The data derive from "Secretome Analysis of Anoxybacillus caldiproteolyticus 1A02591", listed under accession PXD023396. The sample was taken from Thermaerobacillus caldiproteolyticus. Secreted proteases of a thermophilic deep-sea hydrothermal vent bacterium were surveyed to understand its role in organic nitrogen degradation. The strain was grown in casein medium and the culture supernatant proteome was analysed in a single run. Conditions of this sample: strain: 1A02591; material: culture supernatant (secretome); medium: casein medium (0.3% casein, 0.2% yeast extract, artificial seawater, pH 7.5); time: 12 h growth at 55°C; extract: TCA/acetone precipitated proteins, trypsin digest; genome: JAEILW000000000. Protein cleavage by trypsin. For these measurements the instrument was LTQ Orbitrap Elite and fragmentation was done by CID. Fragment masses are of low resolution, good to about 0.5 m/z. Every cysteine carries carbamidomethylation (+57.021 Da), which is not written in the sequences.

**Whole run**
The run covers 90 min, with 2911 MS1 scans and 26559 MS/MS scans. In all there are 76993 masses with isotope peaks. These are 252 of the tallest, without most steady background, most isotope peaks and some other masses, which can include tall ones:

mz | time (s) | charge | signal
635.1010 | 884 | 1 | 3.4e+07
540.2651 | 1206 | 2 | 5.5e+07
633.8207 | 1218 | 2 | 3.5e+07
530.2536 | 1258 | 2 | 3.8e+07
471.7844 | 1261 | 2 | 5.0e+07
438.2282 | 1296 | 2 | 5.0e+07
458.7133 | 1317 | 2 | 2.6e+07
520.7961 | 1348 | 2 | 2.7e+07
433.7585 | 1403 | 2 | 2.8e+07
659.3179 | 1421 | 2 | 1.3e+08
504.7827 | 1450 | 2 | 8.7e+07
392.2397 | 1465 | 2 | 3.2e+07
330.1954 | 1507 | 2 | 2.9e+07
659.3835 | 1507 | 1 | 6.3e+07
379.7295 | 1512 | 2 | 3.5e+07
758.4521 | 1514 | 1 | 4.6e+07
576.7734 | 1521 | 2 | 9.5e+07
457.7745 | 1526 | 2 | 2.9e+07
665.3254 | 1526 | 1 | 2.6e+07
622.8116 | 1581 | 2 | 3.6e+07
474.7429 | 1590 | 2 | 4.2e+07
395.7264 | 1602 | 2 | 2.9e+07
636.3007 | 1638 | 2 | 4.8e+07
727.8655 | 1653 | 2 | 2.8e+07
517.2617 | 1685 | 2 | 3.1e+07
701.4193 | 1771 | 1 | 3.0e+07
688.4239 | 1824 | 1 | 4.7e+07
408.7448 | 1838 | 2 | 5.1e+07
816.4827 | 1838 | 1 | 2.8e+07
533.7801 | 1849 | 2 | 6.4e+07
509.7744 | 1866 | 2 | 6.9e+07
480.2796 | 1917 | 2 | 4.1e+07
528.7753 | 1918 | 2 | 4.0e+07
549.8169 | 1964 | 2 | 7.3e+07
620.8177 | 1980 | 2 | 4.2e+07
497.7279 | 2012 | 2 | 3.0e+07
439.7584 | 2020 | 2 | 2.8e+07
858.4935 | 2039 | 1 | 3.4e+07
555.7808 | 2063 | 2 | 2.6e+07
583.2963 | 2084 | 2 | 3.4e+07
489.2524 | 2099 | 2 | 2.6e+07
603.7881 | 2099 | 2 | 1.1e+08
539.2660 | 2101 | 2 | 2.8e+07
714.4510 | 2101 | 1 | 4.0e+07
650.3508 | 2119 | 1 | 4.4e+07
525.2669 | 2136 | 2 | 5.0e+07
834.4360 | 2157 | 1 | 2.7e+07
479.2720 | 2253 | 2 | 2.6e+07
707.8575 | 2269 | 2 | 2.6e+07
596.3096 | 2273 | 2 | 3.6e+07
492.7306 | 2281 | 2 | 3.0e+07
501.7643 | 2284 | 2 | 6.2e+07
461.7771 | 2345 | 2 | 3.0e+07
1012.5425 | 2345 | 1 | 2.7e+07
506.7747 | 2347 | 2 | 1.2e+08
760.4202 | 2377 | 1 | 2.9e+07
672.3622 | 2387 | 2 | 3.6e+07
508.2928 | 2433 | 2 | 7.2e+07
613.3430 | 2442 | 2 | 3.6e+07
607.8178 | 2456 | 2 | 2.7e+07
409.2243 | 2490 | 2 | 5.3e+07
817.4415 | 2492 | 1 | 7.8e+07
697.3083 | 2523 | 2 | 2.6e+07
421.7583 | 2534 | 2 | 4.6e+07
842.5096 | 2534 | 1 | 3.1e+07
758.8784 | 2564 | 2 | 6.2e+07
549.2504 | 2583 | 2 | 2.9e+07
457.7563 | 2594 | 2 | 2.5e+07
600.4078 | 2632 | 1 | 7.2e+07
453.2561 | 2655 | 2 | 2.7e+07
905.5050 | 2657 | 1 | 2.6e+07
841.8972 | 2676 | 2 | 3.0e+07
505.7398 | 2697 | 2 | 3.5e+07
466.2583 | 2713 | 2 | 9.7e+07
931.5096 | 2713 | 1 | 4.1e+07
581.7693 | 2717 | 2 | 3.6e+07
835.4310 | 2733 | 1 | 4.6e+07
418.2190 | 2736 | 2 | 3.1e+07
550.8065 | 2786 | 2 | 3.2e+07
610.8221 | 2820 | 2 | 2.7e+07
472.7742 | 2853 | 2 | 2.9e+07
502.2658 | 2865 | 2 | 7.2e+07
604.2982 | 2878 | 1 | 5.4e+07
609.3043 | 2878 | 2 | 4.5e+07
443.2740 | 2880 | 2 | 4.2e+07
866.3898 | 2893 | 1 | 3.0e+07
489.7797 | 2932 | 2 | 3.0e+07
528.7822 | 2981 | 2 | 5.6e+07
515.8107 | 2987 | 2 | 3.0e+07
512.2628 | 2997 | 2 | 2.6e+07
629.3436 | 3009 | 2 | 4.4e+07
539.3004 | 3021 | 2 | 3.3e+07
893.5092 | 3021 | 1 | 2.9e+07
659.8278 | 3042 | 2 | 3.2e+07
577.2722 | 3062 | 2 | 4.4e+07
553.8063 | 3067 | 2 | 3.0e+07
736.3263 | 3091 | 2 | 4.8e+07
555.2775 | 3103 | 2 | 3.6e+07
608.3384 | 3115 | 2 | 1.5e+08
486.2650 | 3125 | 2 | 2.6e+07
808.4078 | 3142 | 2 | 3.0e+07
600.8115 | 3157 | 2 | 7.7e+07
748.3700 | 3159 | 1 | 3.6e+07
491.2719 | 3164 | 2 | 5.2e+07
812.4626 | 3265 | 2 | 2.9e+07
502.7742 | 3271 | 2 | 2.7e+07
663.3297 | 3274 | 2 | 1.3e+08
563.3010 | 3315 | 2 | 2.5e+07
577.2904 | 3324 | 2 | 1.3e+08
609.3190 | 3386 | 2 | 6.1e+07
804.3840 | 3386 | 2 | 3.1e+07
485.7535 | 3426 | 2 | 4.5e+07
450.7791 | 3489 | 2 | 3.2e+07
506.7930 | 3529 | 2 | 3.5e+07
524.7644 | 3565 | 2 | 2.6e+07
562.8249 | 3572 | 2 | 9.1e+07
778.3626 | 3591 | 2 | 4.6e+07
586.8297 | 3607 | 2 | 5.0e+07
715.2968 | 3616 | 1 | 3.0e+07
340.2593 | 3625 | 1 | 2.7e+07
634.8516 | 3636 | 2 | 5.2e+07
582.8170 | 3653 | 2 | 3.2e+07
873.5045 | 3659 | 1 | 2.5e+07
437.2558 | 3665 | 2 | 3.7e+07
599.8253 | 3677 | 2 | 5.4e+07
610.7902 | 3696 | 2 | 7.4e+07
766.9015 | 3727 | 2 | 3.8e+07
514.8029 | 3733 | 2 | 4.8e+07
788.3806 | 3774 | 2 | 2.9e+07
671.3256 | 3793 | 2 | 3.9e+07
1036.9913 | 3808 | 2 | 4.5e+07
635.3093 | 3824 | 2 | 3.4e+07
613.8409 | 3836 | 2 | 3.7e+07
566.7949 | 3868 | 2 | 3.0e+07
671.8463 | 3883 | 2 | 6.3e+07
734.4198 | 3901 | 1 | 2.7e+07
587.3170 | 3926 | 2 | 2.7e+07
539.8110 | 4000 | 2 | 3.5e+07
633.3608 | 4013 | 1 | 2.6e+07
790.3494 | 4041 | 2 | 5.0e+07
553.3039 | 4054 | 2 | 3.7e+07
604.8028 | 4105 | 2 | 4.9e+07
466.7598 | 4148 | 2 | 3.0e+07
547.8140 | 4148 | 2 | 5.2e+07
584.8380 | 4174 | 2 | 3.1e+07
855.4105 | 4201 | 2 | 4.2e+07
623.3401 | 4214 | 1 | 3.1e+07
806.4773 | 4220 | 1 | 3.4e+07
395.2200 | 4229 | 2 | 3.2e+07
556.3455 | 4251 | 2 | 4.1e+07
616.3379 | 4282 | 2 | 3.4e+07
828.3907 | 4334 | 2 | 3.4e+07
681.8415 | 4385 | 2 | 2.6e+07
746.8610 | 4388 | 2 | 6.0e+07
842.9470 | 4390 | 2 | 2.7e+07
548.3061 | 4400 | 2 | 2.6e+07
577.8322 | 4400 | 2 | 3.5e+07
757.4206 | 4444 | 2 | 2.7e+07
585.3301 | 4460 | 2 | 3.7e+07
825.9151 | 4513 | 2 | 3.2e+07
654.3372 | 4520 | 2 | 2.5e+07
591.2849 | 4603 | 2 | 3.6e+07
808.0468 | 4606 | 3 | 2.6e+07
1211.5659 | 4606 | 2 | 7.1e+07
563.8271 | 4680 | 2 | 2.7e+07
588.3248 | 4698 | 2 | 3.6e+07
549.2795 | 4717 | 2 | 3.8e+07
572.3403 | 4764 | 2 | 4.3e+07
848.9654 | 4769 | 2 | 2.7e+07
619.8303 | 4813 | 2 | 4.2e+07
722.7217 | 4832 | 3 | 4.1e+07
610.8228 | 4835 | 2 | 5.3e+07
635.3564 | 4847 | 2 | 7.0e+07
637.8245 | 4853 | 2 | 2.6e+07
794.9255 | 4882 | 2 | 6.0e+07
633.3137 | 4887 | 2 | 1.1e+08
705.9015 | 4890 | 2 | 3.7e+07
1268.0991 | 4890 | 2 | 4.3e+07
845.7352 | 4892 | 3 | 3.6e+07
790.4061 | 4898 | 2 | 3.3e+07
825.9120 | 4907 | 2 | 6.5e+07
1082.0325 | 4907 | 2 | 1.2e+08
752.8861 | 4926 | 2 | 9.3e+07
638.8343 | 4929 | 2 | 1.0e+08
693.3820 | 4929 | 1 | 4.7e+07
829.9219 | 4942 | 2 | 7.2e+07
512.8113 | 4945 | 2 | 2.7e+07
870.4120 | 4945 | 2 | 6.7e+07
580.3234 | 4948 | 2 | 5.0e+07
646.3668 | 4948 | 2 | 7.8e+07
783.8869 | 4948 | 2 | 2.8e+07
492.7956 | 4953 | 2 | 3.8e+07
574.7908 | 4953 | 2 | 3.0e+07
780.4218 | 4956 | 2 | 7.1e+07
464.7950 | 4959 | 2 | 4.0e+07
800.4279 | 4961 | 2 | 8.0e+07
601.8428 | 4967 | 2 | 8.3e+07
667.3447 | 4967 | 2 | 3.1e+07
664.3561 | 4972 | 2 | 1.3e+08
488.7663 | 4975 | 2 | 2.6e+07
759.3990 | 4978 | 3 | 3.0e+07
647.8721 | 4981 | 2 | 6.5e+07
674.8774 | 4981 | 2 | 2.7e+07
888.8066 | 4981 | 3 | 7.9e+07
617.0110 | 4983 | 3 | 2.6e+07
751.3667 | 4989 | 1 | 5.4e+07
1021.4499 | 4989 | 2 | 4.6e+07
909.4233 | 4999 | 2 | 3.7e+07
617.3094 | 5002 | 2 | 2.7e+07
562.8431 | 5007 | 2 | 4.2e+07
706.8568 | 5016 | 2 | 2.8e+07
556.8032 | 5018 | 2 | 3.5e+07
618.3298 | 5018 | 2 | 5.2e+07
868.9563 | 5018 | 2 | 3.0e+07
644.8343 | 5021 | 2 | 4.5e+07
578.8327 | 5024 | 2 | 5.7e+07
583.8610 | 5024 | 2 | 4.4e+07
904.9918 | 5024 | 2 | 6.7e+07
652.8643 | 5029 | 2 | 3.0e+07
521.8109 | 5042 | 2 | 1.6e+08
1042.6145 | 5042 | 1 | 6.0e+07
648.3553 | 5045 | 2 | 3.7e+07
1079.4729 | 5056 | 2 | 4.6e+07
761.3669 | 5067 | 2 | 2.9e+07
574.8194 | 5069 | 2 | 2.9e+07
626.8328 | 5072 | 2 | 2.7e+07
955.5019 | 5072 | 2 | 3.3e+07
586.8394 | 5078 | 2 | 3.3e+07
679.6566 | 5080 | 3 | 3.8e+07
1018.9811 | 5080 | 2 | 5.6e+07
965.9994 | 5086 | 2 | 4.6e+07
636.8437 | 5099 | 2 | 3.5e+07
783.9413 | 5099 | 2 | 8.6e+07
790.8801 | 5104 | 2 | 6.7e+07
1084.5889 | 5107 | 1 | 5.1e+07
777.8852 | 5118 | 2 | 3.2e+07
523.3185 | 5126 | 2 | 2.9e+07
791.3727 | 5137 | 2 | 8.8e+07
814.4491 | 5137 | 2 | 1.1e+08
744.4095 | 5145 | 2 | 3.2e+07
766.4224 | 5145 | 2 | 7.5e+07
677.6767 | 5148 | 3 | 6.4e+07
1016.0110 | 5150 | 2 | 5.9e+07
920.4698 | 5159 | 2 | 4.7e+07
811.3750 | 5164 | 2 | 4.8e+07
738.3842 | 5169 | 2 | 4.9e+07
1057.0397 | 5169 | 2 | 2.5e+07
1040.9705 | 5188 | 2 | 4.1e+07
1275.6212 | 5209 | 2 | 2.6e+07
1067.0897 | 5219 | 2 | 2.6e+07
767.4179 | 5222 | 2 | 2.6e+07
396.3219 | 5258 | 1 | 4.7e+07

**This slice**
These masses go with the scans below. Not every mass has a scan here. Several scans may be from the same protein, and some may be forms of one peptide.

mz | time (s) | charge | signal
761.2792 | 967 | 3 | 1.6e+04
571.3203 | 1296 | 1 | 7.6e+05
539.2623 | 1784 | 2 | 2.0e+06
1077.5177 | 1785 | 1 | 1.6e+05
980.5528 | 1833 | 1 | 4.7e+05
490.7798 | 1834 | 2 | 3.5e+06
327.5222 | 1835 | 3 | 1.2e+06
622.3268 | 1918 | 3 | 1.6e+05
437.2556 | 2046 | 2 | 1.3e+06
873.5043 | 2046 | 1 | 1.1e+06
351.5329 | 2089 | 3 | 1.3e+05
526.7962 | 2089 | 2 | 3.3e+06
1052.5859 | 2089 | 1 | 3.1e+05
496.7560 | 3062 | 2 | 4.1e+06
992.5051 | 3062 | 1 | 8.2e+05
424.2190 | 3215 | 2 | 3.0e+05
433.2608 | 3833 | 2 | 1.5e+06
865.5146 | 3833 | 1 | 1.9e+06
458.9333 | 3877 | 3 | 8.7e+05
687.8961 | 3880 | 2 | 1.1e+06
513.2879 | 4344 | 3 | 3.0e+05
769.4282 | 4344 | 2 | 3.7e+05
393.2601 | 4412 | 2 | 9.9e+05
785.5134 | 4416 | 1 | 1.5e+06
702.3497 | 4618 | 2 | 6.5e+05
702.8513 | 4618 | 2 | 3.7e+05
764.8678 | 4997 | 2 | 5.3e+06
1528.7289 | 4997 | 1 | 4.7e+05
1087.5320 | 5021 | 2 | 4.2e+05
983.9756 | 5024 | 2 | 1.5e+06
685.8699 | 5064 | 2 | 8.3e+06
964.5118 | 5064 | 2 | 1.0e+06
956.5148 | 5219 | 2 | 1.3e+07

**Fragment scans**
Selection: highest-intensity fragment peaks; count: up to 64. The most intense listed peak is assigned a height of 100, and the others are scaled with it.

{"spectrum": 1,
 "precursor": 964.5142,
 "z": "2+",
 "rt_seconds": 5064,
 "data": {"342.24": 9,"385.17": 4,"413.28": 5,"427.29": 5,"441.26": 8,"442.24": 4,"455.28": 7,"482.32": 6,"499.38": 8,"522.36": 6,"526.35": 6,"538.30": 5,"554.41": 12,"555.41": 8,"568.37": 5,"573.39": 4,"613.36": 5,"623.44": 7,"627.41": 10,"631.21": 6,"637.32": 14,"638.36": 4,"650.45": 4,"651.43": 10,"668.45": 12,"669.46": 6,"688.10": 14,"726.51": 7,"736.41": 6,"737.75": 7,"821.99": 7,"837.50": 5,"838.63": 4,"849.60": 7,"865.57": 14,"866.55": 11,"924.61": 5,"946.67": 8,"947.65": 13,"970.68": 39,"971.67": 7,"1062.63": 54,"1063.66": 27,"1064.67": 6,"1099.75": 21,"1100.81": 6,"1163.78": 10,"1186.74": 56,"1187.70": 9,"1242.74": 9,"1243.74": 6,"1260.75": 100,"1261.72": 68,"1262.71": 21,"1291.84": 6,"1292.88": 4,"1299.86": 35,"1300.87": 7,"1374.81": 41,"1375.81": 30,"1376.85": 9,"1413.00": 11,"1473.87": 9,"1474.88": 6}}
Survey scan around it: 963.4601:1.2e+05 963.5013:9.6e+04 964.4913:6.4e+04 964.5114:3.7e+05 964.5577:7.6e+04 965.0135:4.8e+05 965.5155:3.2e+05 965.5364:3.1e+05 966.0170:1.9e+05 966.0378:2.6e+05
Putative peptide: LIDIVNPTPQTVDSLM(ox)R
Chance of being right: 99%
Lower-ranked matches: nothing close
Source protein: Small ribosomal subunit protein uS10 (rpsJ, A0A7V9ZA50, Thermaerobacillus caldiproteolyticus)
Assignments: 342.24 b3 | 427.29 a4 | 455.28 b4 | 522.36 y4 | 526.35 a5 | 554.41 b5 | 637.32 y5 | 638.36 y5+i | 650.45 b6-H2O | 651.43 b6-NH3 | 668.45 b6 | 669.46 b6+i | 688.10 y12^2 | 736.41 y6 | 837.50 y7 | 849.60 b8-NH3 | 866.55 b8 | 946.67 b9-NH3 | 1062.63 y9 | 1063.66 y9+i | 1163.78 y10 | 1242.74 y11-H2O | 1260.75 y11 | 1261.72 y11+i | 1291.84 b12 | 1292.88 b12+i | 1374.81 y12 | 1375.81 y12+i | 1473.87 y13 | 1474.88 y13+i

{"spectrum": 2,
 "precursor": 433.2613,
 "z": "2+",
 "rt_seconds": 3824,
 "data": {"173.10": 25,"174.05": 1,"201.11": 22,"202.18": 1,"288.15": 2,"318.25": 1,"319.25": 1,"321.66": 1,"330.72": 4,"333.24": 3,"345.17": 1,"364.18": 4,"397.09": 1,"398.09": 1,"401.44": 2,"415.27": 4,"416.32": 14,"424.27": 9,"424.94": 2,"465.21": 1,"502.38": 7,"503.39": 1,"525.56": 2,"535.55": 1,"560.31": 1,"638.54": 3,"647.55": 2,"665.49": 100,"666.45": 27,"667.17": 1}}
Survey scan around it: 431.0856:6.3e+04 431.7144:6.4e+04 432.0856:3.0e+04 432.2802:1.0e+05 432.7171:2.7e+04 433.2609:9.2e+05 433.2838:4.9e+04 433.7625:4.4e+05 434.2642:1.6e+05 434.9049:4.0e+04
Putative peptide: TVYTILR
Chance of being right: 99%
Lower-ranked matches: nothing close
Source protein: Small ribosomal subunit protein uS10 (rpsJ, A0A7V9ZA50, Thermaerobacillus caldiproteolyticus)
Assignments: 173.10 a2 | 201.11 b2 | 288.15 y2 | 333.24 y5^2 | 364.18 b3 | 401.44 y3 | 424.27 precursor-H2O^2 | 502.38 y4 | 503.39 y4+i | 665.49 y5 | 666.45 y5+i

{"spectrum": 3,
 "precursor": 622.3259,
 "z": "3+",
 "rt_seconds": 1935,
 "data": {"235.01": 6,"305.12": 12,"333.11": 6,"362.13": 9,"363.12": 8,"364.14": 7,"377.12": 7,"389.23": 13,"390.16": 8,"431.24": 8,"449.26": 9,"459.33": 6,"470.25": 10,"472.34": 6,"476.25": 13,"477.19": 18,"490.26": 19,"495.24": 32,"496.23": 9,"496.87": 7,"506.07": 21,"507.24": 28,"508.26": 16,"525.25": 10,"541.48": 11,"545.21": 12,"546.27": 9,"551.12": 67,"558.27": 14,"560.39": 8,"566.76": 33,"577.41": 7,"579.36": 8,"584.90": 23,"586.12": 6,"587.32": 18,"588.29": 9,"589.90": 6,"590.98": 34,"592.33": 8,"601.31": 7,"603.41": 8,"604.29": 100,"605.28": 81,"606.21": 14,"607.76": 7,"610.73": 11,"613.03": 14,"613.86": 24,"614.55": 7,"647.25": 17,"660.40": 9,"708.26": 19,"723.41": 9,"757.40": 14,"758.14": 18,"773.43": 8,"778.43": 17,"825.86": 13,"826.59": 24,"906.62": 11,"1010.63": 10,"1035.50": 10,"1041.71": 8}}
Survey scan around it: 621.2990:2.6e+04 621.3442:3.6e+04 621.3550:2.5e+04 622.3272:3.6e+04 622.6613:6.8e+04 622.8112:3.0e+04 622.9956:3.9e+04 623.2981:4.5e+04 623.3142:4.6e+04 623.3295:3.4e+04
Putative peptide: unidentified

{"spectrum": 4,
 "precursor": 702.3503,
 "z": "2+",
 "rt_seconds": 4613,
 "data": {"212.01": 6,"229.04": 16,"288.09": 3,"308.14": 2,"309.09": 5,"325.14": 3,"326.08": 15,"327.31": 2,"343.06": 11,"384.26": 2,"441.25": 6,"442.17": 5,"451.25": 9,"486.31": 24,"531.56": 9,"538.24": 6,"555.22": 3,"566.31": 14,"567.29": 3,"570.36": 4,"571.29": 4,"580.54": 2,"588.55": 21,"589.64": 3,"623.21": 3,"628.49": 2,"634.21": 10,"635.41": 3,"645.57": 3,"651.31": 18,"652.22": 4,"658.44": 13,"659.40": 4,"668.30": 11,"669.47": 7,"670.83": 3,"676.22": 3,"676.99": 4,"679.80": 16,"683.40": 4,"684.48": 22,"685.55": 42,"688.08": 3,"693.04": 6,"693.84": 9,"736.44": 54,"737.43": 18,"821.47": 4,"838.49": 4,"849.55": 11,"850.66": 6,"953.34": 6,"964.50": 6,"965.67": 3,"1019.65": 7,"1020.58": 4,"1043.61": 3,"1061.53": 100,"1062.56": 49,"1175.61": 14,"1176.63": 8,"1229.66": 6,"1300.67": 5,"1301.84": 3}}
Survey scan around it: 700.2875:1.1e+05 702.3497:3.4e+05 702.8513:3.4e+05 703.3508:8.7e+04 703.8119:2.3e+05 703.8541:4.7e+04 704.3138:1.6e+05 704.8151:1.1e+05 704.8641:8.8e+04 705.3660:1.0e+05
Putative peptide: NNNPDIGLDYIR
Chance of being right: 99%
Lower-ranked matches: nothing close
Source protein: Uncharacterized protein YukJ (HNR31_002999, A0A7W0C0Y6, Thermaerobacillus caldiproteolyticus)
Assignments: 212.01 b2-NH3 | 229.04 b2 | 288.09 y2 | 325.14 b3-H2O | 326.08 b3-NH3 | 343.06 b3 | 451.25 y3 | 531.56 y9^2 | 538.24 b5-NH3 | 555.22 b5 | 566.31 y4 | 567.29 y4+i | 588.55 y10^2 | 651.31 b6-NH3 | 652.22 b6-NH3+i | 668.30 b6 | 736.44 y6 | 737.43 y6+i | 821.47 b8-NH3 | 838.49 b8 | 849.55 y7 | 850.66 y7+i | 953.34 b9 | 964.50 y8 | 965.67 y8+i | 1043.61 y9-H2O | 1061.53 y9 | 1062.56 y9+i | 1175.61 y10 | 1176.63 y10+i | 1229.66 b11

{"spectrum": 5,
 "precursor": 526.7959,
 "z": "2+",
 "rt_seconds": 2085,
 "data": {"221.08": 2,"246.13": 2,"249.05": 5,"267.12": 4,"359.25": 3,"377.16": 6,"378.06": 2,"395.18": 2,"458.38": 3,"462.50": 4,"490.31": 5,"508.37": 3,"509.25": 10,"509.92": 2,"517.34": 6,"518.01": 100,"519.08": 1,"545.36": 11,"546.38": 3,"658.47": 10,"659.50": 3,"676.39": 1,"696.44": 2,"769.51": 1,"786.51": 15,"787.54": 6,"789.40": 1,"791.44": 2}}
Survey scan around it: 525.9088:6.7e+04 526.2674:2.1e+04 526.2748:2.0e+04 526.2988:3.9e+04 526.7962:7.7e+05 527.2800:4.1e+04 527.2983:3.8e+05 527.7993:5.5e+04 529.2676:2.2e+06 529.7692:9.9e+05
Putative peptide: EHQISVIAR
Chance of being right: 99%
Lower-ranked matches: nothing close
Source protein: Aryl-alcohol dehydrogenase-like predicted oxidoreductase (HNR31_000086, A0A7V9Z3F8, Thermaerobacillus caldiproteolyticus)
Assignments: 246.13 y2 | 249.05 b2-H2O | 267.12 b2 | 359.25 y3 | 377.16 b3-H2O | 395.18 b3 | 458.38 y4 | 462.50 y8^2 | 490.31 b4-H2O | 508.37 b4 | 518.01 precursor-H2O^2 | 545.36 y5 | 546.38 y5+i | 658.47 y6 | 659.50 y6+i | 676.39 b6-H2O | 786.51 y7 | 787.54 y7+i | 789.40 b7-H2O

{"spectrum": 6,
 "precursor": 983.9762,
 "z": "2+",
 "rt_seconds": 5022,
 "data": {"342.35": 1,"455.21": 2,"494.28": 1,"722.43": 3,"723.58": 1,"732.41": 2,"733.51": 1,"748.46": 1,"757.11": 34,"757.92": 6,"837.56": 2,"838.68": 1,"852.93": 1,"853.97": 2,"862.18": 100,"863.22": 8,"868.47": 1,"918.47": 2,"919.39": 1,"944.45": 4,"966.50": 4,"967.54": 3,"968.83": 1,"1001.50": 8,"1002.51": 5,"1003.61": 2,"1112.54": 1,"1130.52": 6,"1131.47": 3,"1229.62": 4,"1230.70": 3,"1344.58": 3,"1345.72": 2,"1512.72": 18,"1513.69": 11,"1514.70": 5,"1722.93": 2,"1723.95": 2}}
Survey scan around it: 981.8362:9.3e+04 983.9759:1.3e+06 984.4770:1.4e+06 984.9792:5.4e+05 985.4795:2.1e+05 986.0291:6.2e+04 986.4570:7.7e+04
Putative peptide: MIPLPADVEGPDNDLNEK
Chance of being right: 99%
Lower-ranked matches: nothing close
Source protein: Uncharacterized protein YukJ (HNR31_002999, A0A7W0C0Y6, Thermaerobacillus caldiproteolyticus)
Assignments: 732.41 y6 | 733.51 y6+i | 757.11 y14^2 | 862.18 y16^2 | 918.47 y17^2 | 944.45 y8 | 966.50 b9 | 967.54 b9+i | 1001.50 y9 | 1002.51 y9+i | 1112.54 y10-H2O | 1130.52 y10 | 1131.47 y10+i | 1229.62 y11 | 1230.70 y11+i | 1344.58 y12 | 1345.72 y12+i | 1512.72 y14 | 1513.69 y14+i | 1722.93 y16 | 1723.95 y16+i

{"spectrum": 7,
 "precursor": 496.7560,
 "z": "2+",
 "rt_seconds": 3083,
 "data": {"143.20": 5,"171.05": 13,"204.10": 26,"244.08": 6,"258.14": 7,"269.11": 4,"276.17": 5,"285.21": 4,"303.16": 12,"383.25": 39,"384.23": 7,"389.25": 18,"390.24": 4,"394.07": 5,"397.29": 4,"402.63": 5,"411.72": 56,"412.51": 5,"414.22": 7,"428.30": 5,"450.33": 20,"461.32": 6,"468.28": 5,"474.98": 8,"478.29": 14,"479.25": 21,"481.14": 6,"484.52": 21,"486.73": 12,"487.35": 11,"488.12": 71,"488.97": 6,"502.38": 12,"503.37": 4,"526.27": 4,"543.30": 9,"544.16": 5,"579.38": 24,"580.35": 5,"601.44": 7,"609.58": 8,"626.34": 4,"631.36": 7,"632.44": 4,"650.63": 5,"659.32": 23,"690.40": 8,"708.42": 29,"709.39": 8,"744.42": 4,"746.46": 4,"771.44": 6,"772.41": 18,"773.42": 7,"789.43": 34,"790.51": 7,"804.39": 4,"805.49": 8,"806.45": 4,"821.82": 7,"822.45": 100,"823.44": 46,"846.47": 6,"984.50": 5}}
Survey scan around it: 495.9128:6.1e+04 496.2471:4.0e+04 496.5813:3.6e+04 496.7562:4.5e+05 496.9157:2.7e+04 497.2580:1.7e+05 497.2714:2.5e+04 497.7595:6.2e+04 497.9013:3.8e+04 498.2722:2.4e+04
Putative peptide: GLNEEFVGK
Chance of being right: 99%
Lower-ranked matches: nothing close
Source protein: Aryl-alcohol dehydrogenase-like predicted oxidoreductase (HNR31_000086, A0A7V9Z3F8, Thermaerobacillus caldiproteolyticus)
Assignments: 143.20 a2 | 171.05 b2 | 204.10 y2 | 303.16 y3 | 397.29 b4-NH3 | 411.72 y7^2 | 414.22 b4 | 450.33 y4 | 468.28 y8^2 | 488.12 precursor-H2O^2 | 526.27 b5-NH3 | 543.30 b5 | 579.38 y5 | 580.35 y5+i | 690.40 b6 | 708.42 y6 | 709.39 y6+i | 771.44 b7-H2O | 772.41 b7-NH3 | 773.42 b7-NH3+i | 789.43 b7 | 790.51 b7+i | 804.39 y7-H2O | 805.49 y7-NH3 | 806.45 y7-NH3+i | 822.45 y7 | 823.44 y7+i | 846.47 b8

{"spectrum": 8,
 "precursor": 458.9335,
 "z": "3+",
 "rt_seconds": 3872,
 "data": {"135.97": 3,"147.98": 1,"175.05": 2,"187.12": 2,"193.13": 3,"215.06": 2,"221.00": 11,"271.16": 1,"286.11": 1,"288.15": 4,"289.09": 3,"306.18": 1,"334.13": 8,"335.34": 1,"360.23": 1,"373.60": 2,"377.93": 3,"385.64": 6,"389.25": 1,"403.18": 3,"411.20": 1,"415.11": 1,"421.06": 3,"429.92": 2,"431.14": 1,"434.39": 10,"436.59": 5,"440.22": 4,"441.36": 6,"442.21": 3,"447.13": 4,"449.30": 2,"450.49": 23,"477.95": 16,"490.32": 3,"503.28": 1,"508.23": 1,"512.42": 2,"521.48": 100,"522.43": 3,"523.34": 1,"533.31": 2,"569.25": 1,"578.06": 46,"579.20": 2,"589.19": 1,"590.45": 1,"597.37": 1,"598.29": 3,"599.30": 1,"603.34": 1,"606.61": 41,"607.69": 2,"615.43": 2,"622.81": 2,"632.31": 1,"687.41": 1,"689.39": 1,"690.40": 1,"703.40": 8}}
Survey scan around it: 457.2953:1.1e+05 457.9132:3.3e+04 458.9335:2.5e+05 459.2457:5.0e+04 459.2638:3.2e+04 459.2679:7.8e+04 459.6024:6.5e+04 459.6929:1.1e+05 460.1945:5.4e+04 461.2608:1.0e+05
Putative peptide: YGISSIRPNVIR
Chance of being right: 99%
Lower-ranked matches: nothing close
Source protein: Aryl-alcohol dehydrogenase-like predicted oxidoreductase (HNR31_000086, A0A7V9Z3F8, Thermaerobacillus caldiproteolyticus)
Assignments: 193.13 a2 | 221.00 b2 | 288.15 y2 | 334.13 b3 | 403.18 b4-H2O | 421.06 b4 | 434.39 y7^2 | 477.95 y8^2 | 521.48 y9^2 | 578.06 y10^2 | 598.29 y5 | 599.30 y5+i | 606.61 y11^2

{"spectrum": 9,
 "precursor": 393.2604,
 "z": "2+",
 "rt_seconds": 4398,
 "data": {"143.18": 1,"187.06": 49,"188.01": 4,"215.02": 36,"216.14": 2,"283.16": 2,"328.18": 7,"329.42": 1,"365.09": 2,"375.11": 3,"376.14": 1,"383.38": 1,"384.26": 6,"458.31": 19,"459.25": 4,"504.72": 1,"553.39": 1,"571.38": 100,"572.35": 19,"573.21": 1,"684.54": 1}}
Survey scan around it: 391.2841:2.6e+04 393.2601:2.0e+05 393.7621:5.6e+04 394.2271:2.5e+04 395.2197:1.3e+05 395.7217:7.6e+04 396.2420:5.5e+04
Putative peptide: TLLPTLK
Chance of being right: 90%
Lower-ranked matches: nothing close
Source protein: Aryl-alcohol dehydrogenase-like predicted oxidoreductase (HNR31_000086, A0A7V9Z3F8, Thermaerobacillus caldiproteolyticus)
Assignments: 187.06 a2 | 215.02 b2 | 328.18 b3 | 384.26 precursor-H2O^2 | 458.31 y4 | 459.25 y4+i | 553.39 y5-H2O | 571.38 y5 | 572.35 y5+i

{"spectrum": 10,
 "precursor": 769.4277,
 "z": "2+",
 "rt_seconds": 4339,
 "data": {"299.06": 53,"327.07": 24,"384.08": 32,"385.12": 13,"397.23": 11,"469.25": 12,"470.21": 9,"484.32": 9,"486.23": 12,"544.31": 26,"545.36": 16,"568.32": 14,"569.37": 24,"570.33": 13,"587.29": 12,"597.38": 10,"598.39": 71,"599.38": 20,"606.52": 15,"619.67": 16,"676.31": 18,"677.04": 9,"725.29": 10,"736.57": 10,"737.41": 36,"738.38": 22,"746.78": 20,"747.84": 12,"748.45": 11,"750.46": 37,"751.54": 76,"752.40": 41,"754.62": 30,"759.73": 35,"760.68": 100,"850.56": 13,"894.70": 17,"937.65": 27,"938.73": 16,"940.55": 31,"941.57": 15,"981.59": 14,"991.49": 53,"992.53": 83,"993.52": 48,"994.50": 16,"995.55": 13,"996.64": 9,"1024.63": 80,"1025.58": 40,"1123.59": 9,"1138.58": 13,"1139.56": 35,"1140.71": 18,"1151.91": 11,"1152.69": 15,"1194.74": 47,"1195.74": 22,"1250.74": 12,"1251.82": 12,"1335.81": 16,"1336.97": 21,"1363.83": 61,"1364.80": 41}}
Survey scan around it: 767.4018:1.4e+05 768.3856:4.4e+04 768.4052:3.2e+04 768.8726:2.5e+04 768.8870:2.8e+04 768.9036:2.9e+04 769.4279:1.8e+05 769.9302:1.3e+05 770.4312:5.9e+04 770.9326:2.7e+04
Relative to scan 8, this peptide measures about 163.06 Da heavier. Shared peaks include scan 8's y5 and y11^2. Moved by the same mass: scan 8's b2 to 384.08 (b3 here).
Putative peptide: YYGISSIRPNVIR
Chance of being right: 99%
Lower-ranked matches: nothing close
Source protein: Aryl-alcohol dehydrogenase-like predicted oxidoreductase (HNR31_000086, A0A7V9Z3F8, Thermaerobacillus caldiproteolyticus)
Assignments: 299.06 a2 | 327.07 b2 | 384.08 b3 | 469.25 a4 | 484.32 y4-NH3 | 598.39 y5 | 599.38 y5+i | 606.52 y11^2 | 754.62 y6 | 760.68 precursor-H2O^2 | 850.56 y7-NH3 | 937.65 y8-NH3 | 938.73 y8-NH3+i | 940.55 b8 | 941.57 b8+i | 1250.74 b11 | 1251.82 b11+i | 1363.83 b12 | 1364.80 b12+i

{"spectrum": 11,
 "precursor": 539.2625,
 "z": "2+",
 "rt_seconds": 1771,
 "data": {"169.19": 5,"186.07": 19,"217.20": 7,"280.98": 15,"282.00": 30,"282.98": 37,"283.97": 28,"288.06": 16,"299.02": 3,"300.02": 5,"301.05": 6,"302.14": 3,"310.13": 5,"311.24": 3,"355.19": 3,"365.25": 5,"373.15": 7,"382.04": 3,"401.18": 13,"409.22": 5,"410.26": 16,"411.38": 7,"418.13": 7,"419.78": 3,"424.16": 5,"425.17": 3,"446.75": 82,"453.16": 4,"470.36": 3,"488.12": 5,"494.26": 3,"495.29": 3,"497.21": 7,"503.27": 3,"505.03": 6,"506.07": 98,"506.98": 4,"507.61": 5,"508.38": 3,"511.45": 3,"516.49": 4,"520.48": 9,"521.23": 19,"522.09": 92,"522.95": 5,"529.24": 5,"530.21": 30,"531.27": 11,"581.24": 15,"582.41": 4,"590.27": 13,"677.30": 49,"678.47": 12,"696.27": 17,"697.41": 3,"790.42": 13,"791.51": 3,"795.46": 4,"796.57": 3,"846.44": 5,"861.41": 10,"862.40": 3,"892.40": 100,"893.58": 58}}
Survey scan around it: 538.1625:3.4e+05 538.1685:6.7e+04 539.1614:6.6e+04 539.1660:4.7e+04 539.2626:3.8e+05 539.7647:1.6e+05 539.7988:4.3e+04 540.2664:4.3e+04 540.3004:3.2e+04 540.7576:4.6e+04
Putative peptide: GKPVDSMMGR
Chance of being right: 85%
Lower-ranked matches: nothing close
Source protein: Uncharacterized protein YukJ (HNR31_002999, A0A7W0C0Y6, Thermaerobacillus caldiproteolyticus)
Assignments: 169.19 b2-NH3 | 186.07 b2 | 282.98 b3 | 365.25 b4-NH3 | 446.75 y8^2 | 494.26 y4 | 497.21 b5 | 530.21 precursor-H2O^2 | 581.24 y5 | 582.41 y5+i | 696.27 y6 | 795.46 y7 | 796.57 y7+i | 846.44 b8 | 892.40 y8 | 893.58 y8+i

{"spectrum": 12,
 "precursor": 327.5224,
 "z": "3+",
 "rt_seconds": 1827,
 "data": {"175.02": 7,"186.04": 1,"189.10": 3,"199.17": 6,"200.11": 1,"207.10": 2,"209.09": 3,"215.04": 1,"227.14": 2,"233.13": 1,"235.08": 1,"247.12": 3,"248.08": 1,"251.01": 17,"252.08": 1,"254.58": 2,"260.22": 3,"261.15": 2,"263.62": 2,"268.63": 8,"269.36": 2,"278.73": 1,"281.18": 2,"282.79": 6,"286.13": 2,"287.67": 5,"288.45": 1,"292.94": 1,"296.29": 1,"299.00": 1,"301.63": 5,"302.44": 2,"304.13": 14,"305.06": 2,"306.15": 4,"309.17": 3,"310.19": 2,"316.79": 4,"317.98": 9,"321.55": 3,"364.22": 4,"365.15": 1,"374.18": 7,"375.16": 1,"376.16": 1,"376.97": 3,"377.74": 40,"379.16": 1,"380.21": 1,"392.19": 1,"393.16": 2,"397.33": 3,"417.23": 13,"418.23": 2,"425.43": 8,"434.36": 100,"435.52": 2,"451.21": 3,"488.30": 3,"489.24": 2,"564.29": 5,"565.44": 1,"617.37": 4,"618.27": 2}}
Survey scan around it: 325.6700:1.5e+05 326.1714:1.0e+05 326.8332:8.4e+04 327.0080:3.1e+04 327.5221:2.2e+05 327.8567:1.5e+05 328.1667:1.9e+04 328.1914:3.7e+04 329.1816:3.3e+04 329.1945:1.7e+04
Putative peptide: IIHEALER
Chance of being right: 99%
Lower-ranked matches: nothing close
Source protein: Aryl-alcohol dehydrogenase-like predicted oxidoreductase (HNR31_000086, A0A7V9Z3F8, Thermaerobacillus caldiproteolyticus)
Assignments: 175.02 y1 | 199.17 a2 | 227.14 b2 | 247.12 b4^2 | 282.79 b5^2 | 304.13 y2 | 309.17 y5^2 | 364.22 b3 | 365.15 b3+i | 377.74 y6^2 | 417.23 y3 | 418.23 y3+i | 434.36 y7^2 | 488.30 y4 | 564.29 b5 | 565.44 b5+i | 617.37 y5 | 618.27 y5+i

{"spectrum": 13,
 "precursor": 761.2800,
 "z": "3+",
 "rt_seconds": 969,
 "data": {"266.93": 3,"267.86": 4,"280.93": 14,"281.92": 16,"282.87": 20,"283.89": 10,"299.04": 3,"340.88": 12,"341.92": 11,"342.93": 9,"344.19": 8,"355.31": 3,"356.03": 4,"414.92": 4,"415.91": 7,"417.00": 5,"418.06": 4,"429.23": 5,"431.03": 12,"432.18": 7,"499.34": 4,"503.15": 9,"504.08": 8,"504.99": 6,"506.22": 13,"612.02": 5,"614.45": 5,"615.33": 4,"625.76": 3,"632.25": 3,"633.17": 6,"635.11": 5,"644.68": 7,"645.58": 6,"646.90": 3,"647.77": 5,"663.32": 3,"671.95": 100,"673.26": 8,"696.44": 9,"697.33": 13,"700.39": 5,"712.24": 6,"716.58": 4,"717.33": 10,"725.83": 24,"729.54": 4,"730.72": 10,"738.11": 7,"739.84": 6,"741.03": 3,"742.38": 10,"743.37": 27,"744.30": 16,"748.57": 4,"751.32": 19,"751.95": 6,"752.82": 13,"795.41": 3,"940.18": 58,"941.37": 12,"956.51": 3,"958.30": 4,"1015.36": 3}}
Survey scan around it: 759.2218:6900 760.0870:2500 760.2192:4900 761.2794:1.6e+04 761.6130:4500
Putative peptide: unidentified

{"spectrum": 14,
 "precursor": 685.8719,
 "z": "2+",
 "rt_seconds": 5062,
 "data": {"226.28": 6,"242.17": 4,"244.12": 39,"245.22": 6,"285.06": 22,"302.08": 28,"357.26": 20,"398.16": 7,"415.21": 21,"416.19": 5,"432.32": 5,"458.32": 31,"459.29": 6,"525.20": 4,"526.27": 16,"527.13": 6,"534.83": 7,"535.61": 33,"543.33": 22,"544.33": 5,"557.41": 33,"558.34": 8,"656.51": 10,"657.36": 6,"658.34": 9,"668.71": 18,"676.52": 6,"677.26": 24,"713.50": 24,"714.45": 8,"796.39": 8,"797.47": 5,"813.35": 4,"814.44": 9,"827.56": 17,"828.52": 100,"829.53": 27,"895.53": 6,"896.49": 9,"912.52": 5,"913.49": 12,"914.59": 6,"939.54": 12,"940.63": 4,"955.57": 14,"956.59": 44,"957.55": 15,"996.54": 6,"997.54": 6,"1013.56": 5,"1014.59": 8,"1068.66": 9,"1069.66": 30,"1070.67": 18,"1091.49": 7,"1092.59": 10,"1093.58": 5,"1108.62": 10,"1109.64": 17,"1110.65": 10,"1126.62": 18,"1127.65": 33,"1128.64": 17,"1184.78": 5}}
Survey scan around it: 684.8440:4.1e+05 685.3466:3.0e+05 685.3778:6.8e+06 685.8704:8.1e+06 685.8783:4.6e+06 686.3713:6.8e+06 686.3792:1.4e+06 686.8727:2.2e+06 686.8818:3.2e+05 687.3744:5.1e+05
Putative peptide: NKNDEILLQQR
Chance of being right: 80%
Lower-ranked matches: nothing close
Source protein: 8-oxo-dGTP pyrophosphatase MutT (NUDIX family) (HNR31_000394, A0A7V9Z407, Thermaerobacillus caldiproteolyticus), if the peptide is right
Assignments: 226.28 b2-NH3 | 357.26 b3 | 526.27 y4-H2O | 527.13 y4-H2O+i | 677.26 precursor-H2O^2 | 827.56 b7 | 912.52 a8 | 996.54 y8-H2O | 1014.59 y8 | 1068.66 b9

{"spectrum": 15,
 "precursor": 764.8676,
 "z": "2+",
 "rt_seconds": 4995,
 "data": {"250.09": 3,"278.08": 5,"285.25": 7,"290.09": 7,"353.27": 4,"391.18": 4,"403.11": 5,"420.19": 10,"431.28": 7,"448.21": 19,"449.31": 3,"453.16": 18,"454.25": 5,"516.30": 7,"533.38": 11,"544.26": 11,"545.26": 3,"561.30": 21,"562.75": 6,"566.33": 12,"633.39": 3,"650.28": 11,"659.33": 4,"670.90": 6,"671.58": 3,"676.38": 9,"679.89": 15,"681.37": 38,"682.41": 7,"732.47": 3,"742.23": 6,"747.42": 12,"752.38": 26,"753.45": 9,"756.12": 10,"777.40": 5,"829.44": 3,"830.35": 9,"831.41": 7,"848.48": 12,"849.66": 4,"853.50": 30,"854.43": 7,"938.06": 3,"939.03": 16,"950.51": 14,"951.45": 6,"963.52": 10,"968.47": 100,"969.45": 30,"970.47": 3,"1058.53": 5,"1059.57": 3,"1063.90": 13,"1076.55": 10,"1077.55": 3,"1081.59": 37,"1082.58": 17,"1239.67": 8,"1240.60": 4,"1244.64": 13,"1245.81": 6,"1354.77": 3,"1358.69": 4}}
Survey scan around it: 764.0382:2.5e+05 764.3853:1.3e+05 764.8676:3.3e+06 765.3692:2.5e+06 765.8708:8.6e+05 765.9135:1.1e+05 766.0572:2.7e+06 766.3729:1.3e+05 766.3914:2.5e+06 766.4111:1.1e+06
Putative peptide: GINYLDTADLYDR
Chance of being right: 99%
Lower-ranked matches: nothing close
Source protein: Aryl-alcohol dehydrogenase-like predicted oxidoreductase (HNR31_000086, A0A7V9Z3F8, Thermaerobacillus caldiproteolyticus)
Assignments: 285.25 b3 | 290.09 y2 | 420.19 a4 | 431.28 b4-NH3 | 448.21 b4 | 449.31 b4+i | 453.16 y3 | 454.25 y3+i | 533.38 a5 | 544.26 b5-NH3 | 545.26 b5-NH3+i | 561.30 b5 | 566.33 y4 | 659.33 b6-NH3 | 676.38 b6 | 679.89 y11^2 | 681.37 y5 | 682.41 y5+i | 752.38 y6 | 753.45 y6+i | 756.12 precursor-H2O^2 | 777.40 b7 | 830.35 b8-H2O | 848.48 b8 | 849.66 b8+i | 853.50 y7 | 854.43 y7+i | 950.51 y8-H2O | 963.52 b9 | 968.47 y8 | 969.45 y8+i | 1058.53 b10-H2O | 1076.55 b10 | 1077.55 b10+i | 1081.59 y9 | 1082.58 y9+i | 1239.67 b11 | 1240.60 b11+i | 1244.64 y10 | 1245.81 y10+i | 1354.77 b12 | 1358.69 y11

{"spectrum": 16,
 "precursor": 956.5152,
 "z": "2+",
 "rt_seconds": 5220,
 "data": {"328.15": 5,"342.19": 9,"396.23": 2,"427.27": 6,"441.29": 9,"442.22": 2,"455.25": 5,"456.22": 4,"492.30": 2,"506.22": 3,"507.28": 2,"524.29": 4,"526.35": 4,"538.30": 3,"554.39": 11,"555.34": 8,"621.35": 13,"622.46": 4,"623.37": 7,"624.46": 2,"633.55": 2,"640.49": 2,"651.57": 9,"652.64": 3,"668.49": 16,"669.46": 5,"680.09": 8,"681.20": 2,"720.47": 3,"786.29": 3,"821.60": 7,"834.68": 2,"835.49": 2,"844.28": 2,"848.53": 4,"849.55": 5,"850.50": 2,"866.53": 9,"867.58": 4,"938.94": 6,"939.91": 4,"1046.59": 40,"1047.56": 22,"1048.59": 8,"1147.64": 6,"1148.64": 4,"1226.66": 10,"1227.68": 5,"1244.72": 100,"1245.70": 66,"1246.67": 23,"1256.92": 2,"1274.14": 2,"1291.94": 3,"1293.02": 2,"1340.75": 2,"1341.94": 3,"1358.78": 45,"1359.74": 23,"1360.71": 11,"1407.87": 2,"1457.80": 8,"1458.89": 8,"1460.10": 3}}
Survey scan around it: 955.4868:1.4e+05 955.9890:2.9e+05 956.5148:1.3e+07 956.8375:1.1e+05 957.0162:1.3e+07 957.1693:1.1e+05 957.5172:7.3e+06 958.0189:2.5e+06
Relative to scan 1, this peptide measures about 16.00 Da lighter. The peaks in common include that scan's b3, b4, b5, b6 and b8. Shifted by that mass: scan 1's y4 to 506.22, y5 to 621.35, y6 to 720.47, y7 to 821.60, y9 to 1046.59.
Putative peptide: LIDIVNPTPQTVDSLMR
Chance of being right: 99%
Lower-ranked matches: nothing close
Source protein: Small ribosomal subunit protein uS10 (rpsJ, A0A7V9ZA50, Thermaerobacillus caldiproteolyticus)
Assignments: 342.19 b3 | 427.27 a4 | 455.25 b4 | 506.22 y4 | 526.35 a5 | 554.39 b5 | 621.35 y5 | 622.46 y5+i | 640.49 a6 | 651.57 b6-NH3 | 652.64 b6-NH3+i | 668.49 b6 | 669.46 b6+i | 680.09 y12^2 | 720.47 y6 | 821.60 y7 | 848.53 b8-H2O | 849.55 b8-NH3 | 850.50 b8-NH3+i | 866.53 b8 | 867.58 b8+i | 1046.59 y9 | 1047.56 y9+i | 1147.64 y10 | 1148.64 y10+i | 1226.66 y11-H2O | 1244.72 y11 | 1245.70 y11+i | 1340.75 y12-H2O | 1358.78 y12 | 1359.74 y12+i | 1457.80 y13 | 1458.89 y13+i

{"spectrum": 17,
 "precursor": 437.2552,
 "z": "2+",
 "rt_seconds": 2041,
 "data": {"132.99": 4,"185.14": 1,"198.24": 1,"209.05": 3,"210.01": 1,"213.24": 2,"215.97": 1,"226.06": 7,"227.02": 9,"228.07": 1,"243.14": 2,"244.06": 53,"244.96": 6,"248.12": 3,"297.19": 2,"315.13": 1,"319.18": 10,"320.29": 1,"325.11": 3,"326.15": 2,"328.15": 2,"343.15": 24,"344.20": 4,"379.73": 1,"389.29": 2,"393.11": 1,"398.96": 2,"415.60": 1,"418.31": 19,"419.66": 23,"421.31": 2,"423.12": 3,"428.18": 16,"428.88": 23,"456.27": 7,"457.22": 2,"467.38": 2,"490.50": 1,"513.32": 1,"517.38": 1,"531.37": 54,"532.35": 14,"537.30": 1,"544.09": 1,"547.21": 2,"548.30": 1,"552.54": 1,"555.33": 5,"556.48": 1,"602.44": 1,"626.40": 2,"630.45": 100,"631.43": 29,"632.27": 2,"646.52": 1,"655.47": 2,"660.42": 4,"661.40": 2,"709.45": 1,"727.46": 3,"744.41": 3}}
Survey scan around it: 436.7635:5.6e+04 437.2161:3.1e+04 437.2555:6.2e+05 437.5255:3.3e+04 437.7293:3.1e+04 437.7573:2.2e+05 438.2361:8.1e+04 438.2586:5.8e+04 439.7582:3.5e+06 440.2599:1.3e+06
Putative peptide: DQVIVATK
Chance of being right: 99%
Lower-ranked matches: nothing close
Source protein: Aryl-alcohol dehydrogenase-like predicted oxidoreductase (HNR31_000086, A0A7V9Z3F8, Thermaerobacillus caldiproteolyticus)
Assignments: 226.06 b2-H2O | 227.02 b2-NH3 | 244.06 b2 | 248.12 y2 | 319.18 y3 | 325.11 b3-H2O | 343.15 b3 | 418.31 y4 | 428.18 precursor-H2O^2 | 456.27 b4 | 457.22 b4+i | 531.37 y5 | 532.35 y5+i | 555.33 b5 | 556.48 b5+i | 626.40 b6 | 630.45 y6 | 631.43 y6+i | 727.46 b7

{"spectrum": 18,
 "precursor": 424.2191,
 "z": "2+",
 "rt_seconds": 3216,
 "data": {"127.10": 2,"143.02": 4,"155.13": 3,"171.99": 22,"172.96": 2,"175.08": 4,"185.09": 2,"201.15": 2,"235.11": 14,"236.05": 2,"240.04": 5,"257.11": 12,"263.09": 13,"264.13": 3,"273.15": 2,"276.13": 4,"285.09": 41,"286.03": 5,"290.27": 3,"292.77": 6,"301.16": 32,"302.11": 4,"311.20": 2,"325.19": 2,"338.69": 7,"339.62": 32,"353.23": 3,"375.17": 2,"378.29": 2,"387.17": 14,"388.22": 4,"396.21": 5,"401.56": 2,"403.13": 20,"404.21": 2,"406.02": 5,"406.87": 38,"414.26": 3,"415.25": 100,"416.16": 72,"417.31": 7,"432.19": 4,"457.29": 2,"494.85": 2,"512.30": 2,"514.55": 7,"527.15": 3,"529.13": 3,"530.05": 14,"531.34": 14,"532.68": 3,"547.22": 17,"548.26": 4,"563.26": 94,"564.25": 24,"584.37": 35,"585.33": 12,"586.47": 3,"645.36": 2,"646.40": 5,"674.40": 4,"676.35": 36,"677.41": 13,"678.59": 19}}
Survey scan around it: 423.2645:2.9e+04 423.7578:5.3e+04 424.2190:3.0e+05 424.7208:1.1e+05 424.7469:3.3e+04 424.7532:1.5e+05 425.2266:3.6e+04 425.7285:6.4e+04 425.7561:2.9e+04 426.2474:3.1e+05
Putative peptide: GNLFDPGK
Chance of being right: 75%
Lower-ranked matches: nothing close
Source protein: Uncharacterized protein YukJ (HNR31_002999, A0A7W0C0Y6, Thermaerobacillus caldiproteolyticus), if the peptide is right
Assignments: 171.99 b2 | 257.11 a3 | 285.09 b3 | 301.16 y3 | 414.26 b4-H2O | 415.25 precursor-H2O^2 | 416.16 y4 | 417.31 y4+i | 432.19 b4 | 529.13 b5-H2O | 547.22 b5 | 548.26 b5+i | 563.26 y5 | 564.25 y5+i | 676.35 y6 | 677.41 y6+i

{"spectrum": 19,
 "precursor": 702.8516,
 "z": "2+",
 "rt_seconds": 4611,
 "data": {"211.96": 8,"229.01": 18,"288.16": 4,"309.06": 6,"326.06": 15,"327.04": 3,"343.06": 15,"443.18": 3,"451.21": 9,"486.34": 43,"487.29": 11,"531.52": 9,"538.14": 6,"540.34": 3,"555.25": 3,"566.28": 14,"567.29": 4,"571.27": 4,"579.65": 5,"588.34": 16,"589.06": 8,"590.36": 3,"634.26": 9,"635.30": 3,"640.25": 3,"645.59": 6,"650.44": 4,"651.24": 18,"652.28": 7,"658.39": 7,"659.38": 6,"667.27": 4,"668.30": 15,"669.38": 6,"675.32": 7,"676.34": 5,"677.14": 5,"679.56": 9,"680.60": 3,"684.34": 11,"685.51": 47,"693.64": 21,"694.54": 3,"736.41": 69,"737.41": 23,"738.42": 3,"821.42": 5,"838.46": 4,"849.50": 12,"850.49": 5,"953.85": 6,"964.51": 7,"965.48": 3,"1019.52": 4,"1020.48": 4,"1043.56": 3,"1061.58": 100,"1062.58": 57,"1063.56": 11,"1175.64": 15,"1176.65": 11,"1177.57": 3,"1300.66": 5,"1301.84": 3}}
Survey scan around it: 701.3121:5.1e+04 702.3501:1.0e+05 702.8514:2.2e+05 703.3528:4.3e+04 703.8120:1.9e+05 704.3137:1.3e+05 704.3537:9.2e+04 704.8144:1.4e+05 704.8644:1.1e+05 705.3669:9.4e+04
Putative peptide: NNNPDIGLDYIR at M+1
Chance of being right: 99%
Lower-ranked matches: nothing close
Source protein: Uncharacterized protein YukJ (HNR31_002999, A0A7W0C0Y6, Thermaerobacillus caldiproteolyticus)
Assignments: 229.01 b2 | 288.16 y2 | 326.06 b3-NH3 | 343.06 b3 | 451.21 y3 | 531.52 y9^2 | 538.14 b5-NH3 | 555.25 b5 | 566.28 y4 | 567.29 y4+i | 588.34 y10^2 | 650.44 b6-H2O | 651.24 b6-NH3 | 652.28 b6-NH3+i | 668.30 b6 | 669.38 b6+i | 679.56 y5 | 680.60 y5+i | 693.64 precursor-H2O^2 | 736.41 y6 | 737.41 y6+i | 821.42 b8-NH3 | 838.46 b8 | 849.50 y7 | 850.49 y7+i | 964.51 y8 | 965.48 y8+i | 1043.56 y9-H2O | 1061.58 y9 | 1062.58 y9+i | 1175.64 y10 | 1176.65 y10+i

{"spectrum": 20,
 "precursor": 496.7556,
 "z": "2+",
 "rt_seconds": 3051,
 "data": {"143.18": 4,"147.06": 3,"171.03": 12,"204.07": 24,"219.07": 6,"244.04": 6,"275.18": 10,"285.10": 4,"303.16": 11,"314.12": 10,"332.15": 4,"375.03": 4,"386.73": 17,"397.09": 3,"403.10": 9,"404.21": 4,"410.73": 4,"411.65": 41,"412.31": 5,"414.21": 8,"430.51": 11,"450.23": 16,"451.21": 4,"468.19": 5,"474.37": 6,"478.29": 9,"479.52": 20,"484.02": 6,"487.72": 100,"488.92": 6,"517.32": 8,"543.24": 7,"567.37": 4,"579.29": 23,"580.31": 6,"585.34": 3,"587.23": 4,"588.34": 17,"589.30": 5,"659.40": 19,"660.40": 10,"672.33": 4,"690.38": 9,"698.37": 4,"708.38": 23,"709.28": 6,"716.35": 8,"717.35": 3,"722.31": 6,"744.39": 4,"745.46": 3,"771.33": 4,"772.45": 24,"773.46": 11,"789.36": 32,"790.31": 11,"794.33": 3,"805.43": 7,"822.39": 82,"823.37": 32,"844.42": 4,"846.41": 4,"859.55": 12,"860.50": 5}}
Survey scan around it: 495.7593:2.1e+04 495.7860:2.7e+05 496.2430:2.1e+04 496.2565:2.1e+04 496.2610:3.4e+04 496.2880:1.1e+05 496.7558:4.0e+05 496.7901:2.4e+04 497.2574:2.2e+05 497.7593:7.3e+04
The same precursor as scan 7. Shared peaks include that scan's y2, y3, y4, y5, y6, y7, y7^2 and y8^2.
Putative peptide: GLNEEFVGK
Chance of being right: 99%
Lower-ranked matches: nothing close
Source protein: Aryl-alcohol dehydrogenase-like predicted oxidoreductase (HNR31_000086, A0A7V9Z3F8, Thermaerobacillus caldiproteolyticus)
Assignments: 143.18 a2 | 147.06 y1 | 171.03 b2 | 204.07 y2 | 285.10 b3 | 303.16 y3 | 397.09 b4-NH3 | 411.65 y7^2 | 414.21 b4 | 450.23 y4 | 451.21 y4+i | 468.19 y8^2 | 487.72 precursor-H2O^2 | 543.24 b5 | 579.29 y5 | 580.31 y5+i | 672.33 b6-H2O | 690.38 b6 or y6-H2O | 708.38 y6 | 709.28 y6+i | 771.33 b7-H2O | 789.36 b7 | 790.31 b7+i | 805.43 y7-NH3 | 822.39 y7 | 823.37 y7+i | 846.41 b8

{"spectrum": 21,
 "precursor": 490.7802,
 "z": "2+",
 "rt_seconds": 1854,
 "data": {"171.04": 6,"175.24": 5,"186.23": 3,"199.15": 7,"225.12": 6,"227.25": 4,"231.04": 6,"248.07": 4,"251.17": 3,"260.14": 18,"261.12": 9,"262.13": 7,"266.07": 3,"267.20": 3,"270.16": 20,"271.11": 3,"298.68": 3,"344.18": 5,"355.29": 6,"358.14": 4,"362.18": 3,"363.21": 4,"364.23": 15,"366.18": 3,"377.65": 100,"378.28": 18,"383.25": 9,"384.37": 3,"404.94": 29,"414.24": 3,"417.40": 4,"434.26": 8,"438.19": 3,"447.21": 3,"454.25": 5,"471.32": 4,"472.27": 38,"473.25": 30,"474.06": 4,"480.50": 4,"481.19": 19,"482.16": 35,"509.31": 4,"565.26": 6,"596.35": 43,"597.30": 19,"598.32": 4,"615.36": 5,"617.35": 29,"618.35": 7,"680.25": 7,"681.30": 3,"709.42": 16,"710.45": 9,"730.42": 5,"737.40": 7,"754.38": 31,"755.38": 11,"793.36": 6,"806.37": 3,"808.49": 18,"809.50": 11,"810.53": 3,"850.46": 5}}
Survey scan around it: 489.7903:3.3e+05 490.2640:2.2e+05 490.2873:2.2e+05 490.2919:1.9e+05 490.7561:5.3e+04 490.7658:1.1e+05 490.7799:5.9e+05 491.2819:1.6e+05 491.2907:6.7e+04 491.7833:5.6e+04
The same neutral mass as scan 12, at another charge and at about the same time. Recurring here: that scan's b2, b3, y1, y3, y5 and y6^2.
Putative peptide: IIHEALER
Chance of being right: 95%
Lower-ranked matches: nothing close
Source protein: Aryl-alcohol dehydrogenase-like predicted oxidoreductase (HNR31_000086, A0A7V9Z3F8, Thermaerobacillus caldiproteolyticus)
Assignments: 175.24 y1 | 199.15 a2 | 227.25 b2 | 364.23 b3 | 377.65 y6^2 | 417.40 y3 | 471.32 y4-NH3 | 482.16 precursor-H2O^2 | 617.35 y5 | 618.35 y5+i | 737.40 y6-NH3 | 754.38 y6 | 755.38 y6+i | 806.37 b7 | 850.46 y7-NH3

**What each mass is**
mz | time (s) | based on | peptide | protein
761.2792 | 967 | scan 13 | unknown | -
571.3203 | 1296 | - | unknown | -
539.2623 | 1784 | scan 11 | GKPVDSMMGR | Uncharacterized protein YukJ (A0A7W0C0Y6)
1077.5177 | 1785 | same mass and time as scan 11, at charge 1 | GKPVDSMMGR | Uncharacterized protein YukJ (A0A7W0C0Y6)
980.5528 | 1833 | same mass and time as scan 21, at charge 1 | IIHEALER | Aryl-alcohol dehydrogenase-like predicted oxidoreductase (A0A7V9Z3F8)
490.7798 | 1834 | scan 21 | IIHEALER | Aryl-alcohol dehydrogenase-like predicted oxidoreductase (A0A7V9Z3F8)
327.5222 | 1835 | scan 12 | IIHEALER | Aryl-alcohol dehydrogenase-like predicted oxidoreductase (A0A7V9Z3F8)
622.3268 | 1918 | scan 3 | unknown | -
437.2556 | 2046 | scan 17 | DQVIVATK | Aryl-alcohol dehydrogenase-like predicted oxidoreductase (A0A7V9Z3F8)
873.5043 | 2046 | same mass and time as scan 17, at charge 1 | DQVIVATK | Aryl-alcohol dehydrogenase-like predicted oxidoreductase (A0A7V9Z3F8)
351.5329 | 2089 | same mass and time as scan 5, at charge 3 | EHQISVIAR | Aryl-alcohol dehydrogenase-like predicted oxidoreductase (A0A7V9Z3F8)
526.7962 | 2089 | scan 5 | EHQISVIAR | Aryl-alcohol dehydrogenase-like predicted oxidoreductase (A0A7V9Z3F8)
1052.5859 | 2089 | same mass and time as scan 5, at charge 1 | EHQISVIAR | Aryl-alcohol dehydrogenase-like predicted oxidoreductase (A0A7V9Z3F8)
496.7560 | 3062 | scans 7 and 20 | GLNEEFVGK | Aryl-alcohol dehydrogenase-like predicted oxidoreductase (A0A7V9Z3F8)
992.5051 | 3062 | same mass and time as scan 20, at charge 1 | GLNEEFVGK | Aryl-alcohol dehydrogenase-like predicted oxidoreductase (A0A7V9Z3F8)
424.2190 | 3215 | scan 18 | GNLFDPGK (uncertain) | Uncharacterized protein YukJ (A0A7W0C0Y6), if the peptide is right
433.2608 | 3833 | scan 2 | TVYTILR | rpsJ
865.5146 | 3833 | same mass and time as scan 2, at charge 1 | TVYTILR | rpsJ
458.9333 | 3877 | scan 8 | YGISSIRPNVIR | Aryl-alcohol dehydrogenase-like predicted oxidoreductase (A0A7V9Z3F8)
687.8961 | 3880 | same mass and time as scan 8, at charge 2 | YGISSIRPNVIR | Aryl-alcohol dehydrogenase-like predicted oxidoreductase (A0A7V9Z3F8)
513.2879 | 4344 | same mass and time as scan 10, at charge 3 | YYGISSIRPNVIR | Aryl-alcohol dehydrogenase-like predicted oxidoreductase (A0A7V9Z3F8)
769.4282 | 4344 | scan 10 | YYGISSIRPNVIR | Aryl-alcohol dehydrogenase-like predicted oxidoreductase (A0A7V9Z3F8)
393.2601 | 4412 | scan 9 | TLLPTLK | Aryl-alcohol dehydrogenase-like predicted oxidoreductase (A0A7V9Z3F8)
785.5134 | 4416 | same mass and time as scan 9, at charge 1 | TLLPTLK | Aryl-alcohol dehydrogenase-like predicted oxidoreductase (A0A7V9Z3F8)
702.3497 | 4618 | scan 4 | NNNPDIGLDYIR | Uncharacterized protein YukJ (A0A7W0C0Y6)
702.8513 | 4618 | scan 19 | NNNPDIGLDYIR at M+1 | Uncharacterized protein YukJ (A0A7W0C0Y6)
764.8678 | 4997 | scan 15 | GINYLDTADLYDR | Aryl-alcohol dehydrogenase-like predicted oxidoreductase (A0A7V9Z3F8)
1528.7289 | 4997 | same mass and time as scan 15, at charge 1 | GINYLDTADLYDR | Aryl-alcohol dehydrogenase-like predicted oxidoreductase (A0A7V9Z3F8)
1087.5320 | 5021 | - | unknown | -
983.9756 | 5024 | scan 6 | MIPLPADVEGPDNDLNEK | Uncharacterized protein YukJ (A0A7W0C0Y6)
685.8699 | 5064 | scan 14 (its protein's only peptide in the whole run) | NKNDEILLQQR (uncertain) | 8-oxo-dGTP pyrophosphatase MutT (NUDIX family) (A0A7V9Z407), if the peptide is right (rests on one peptide)
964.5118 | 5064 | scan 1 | LIDIVNPTPQTVDSLM(ox)R | rpsJ
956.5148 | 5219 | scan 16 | LIDIVNPTPQTVDSLMR | rpsJ

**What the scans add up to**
- Scans 1, 2 and 16: 2 peptides of Small ribosomal subunit protein uS10 (rpsJ, A0A7V9ZA50, Thermaerobacillus caldiproteolyticus). These scans cover residues 47-53 and 73-89 of its 102 residues.
- Scans 4, 6, 11 and 19: 3 peptides of Uncharacterized protein YukJ (HNR31_002999, A0A7W0C0Y6, Thermaerobacillus caldiproteolyticus). These scans cover residues 11-20, 82-93 and 102-119 of its 230 residues. Scan 18 may belong here too.
- Scans 5, 7, 8, 9, 10, 12, 15, 17, 20 and 21: 8 peptides of Aryl-alcohol dehydrogenase-like predicted oxidoreductase (HNR31_000086, A0A7V9Z3F8, Thermaerobacillus caldiproteolyticus). These scans cover residues 33-62, 69-76, 145-157, 188-196 and 231-237 of its 306 residues.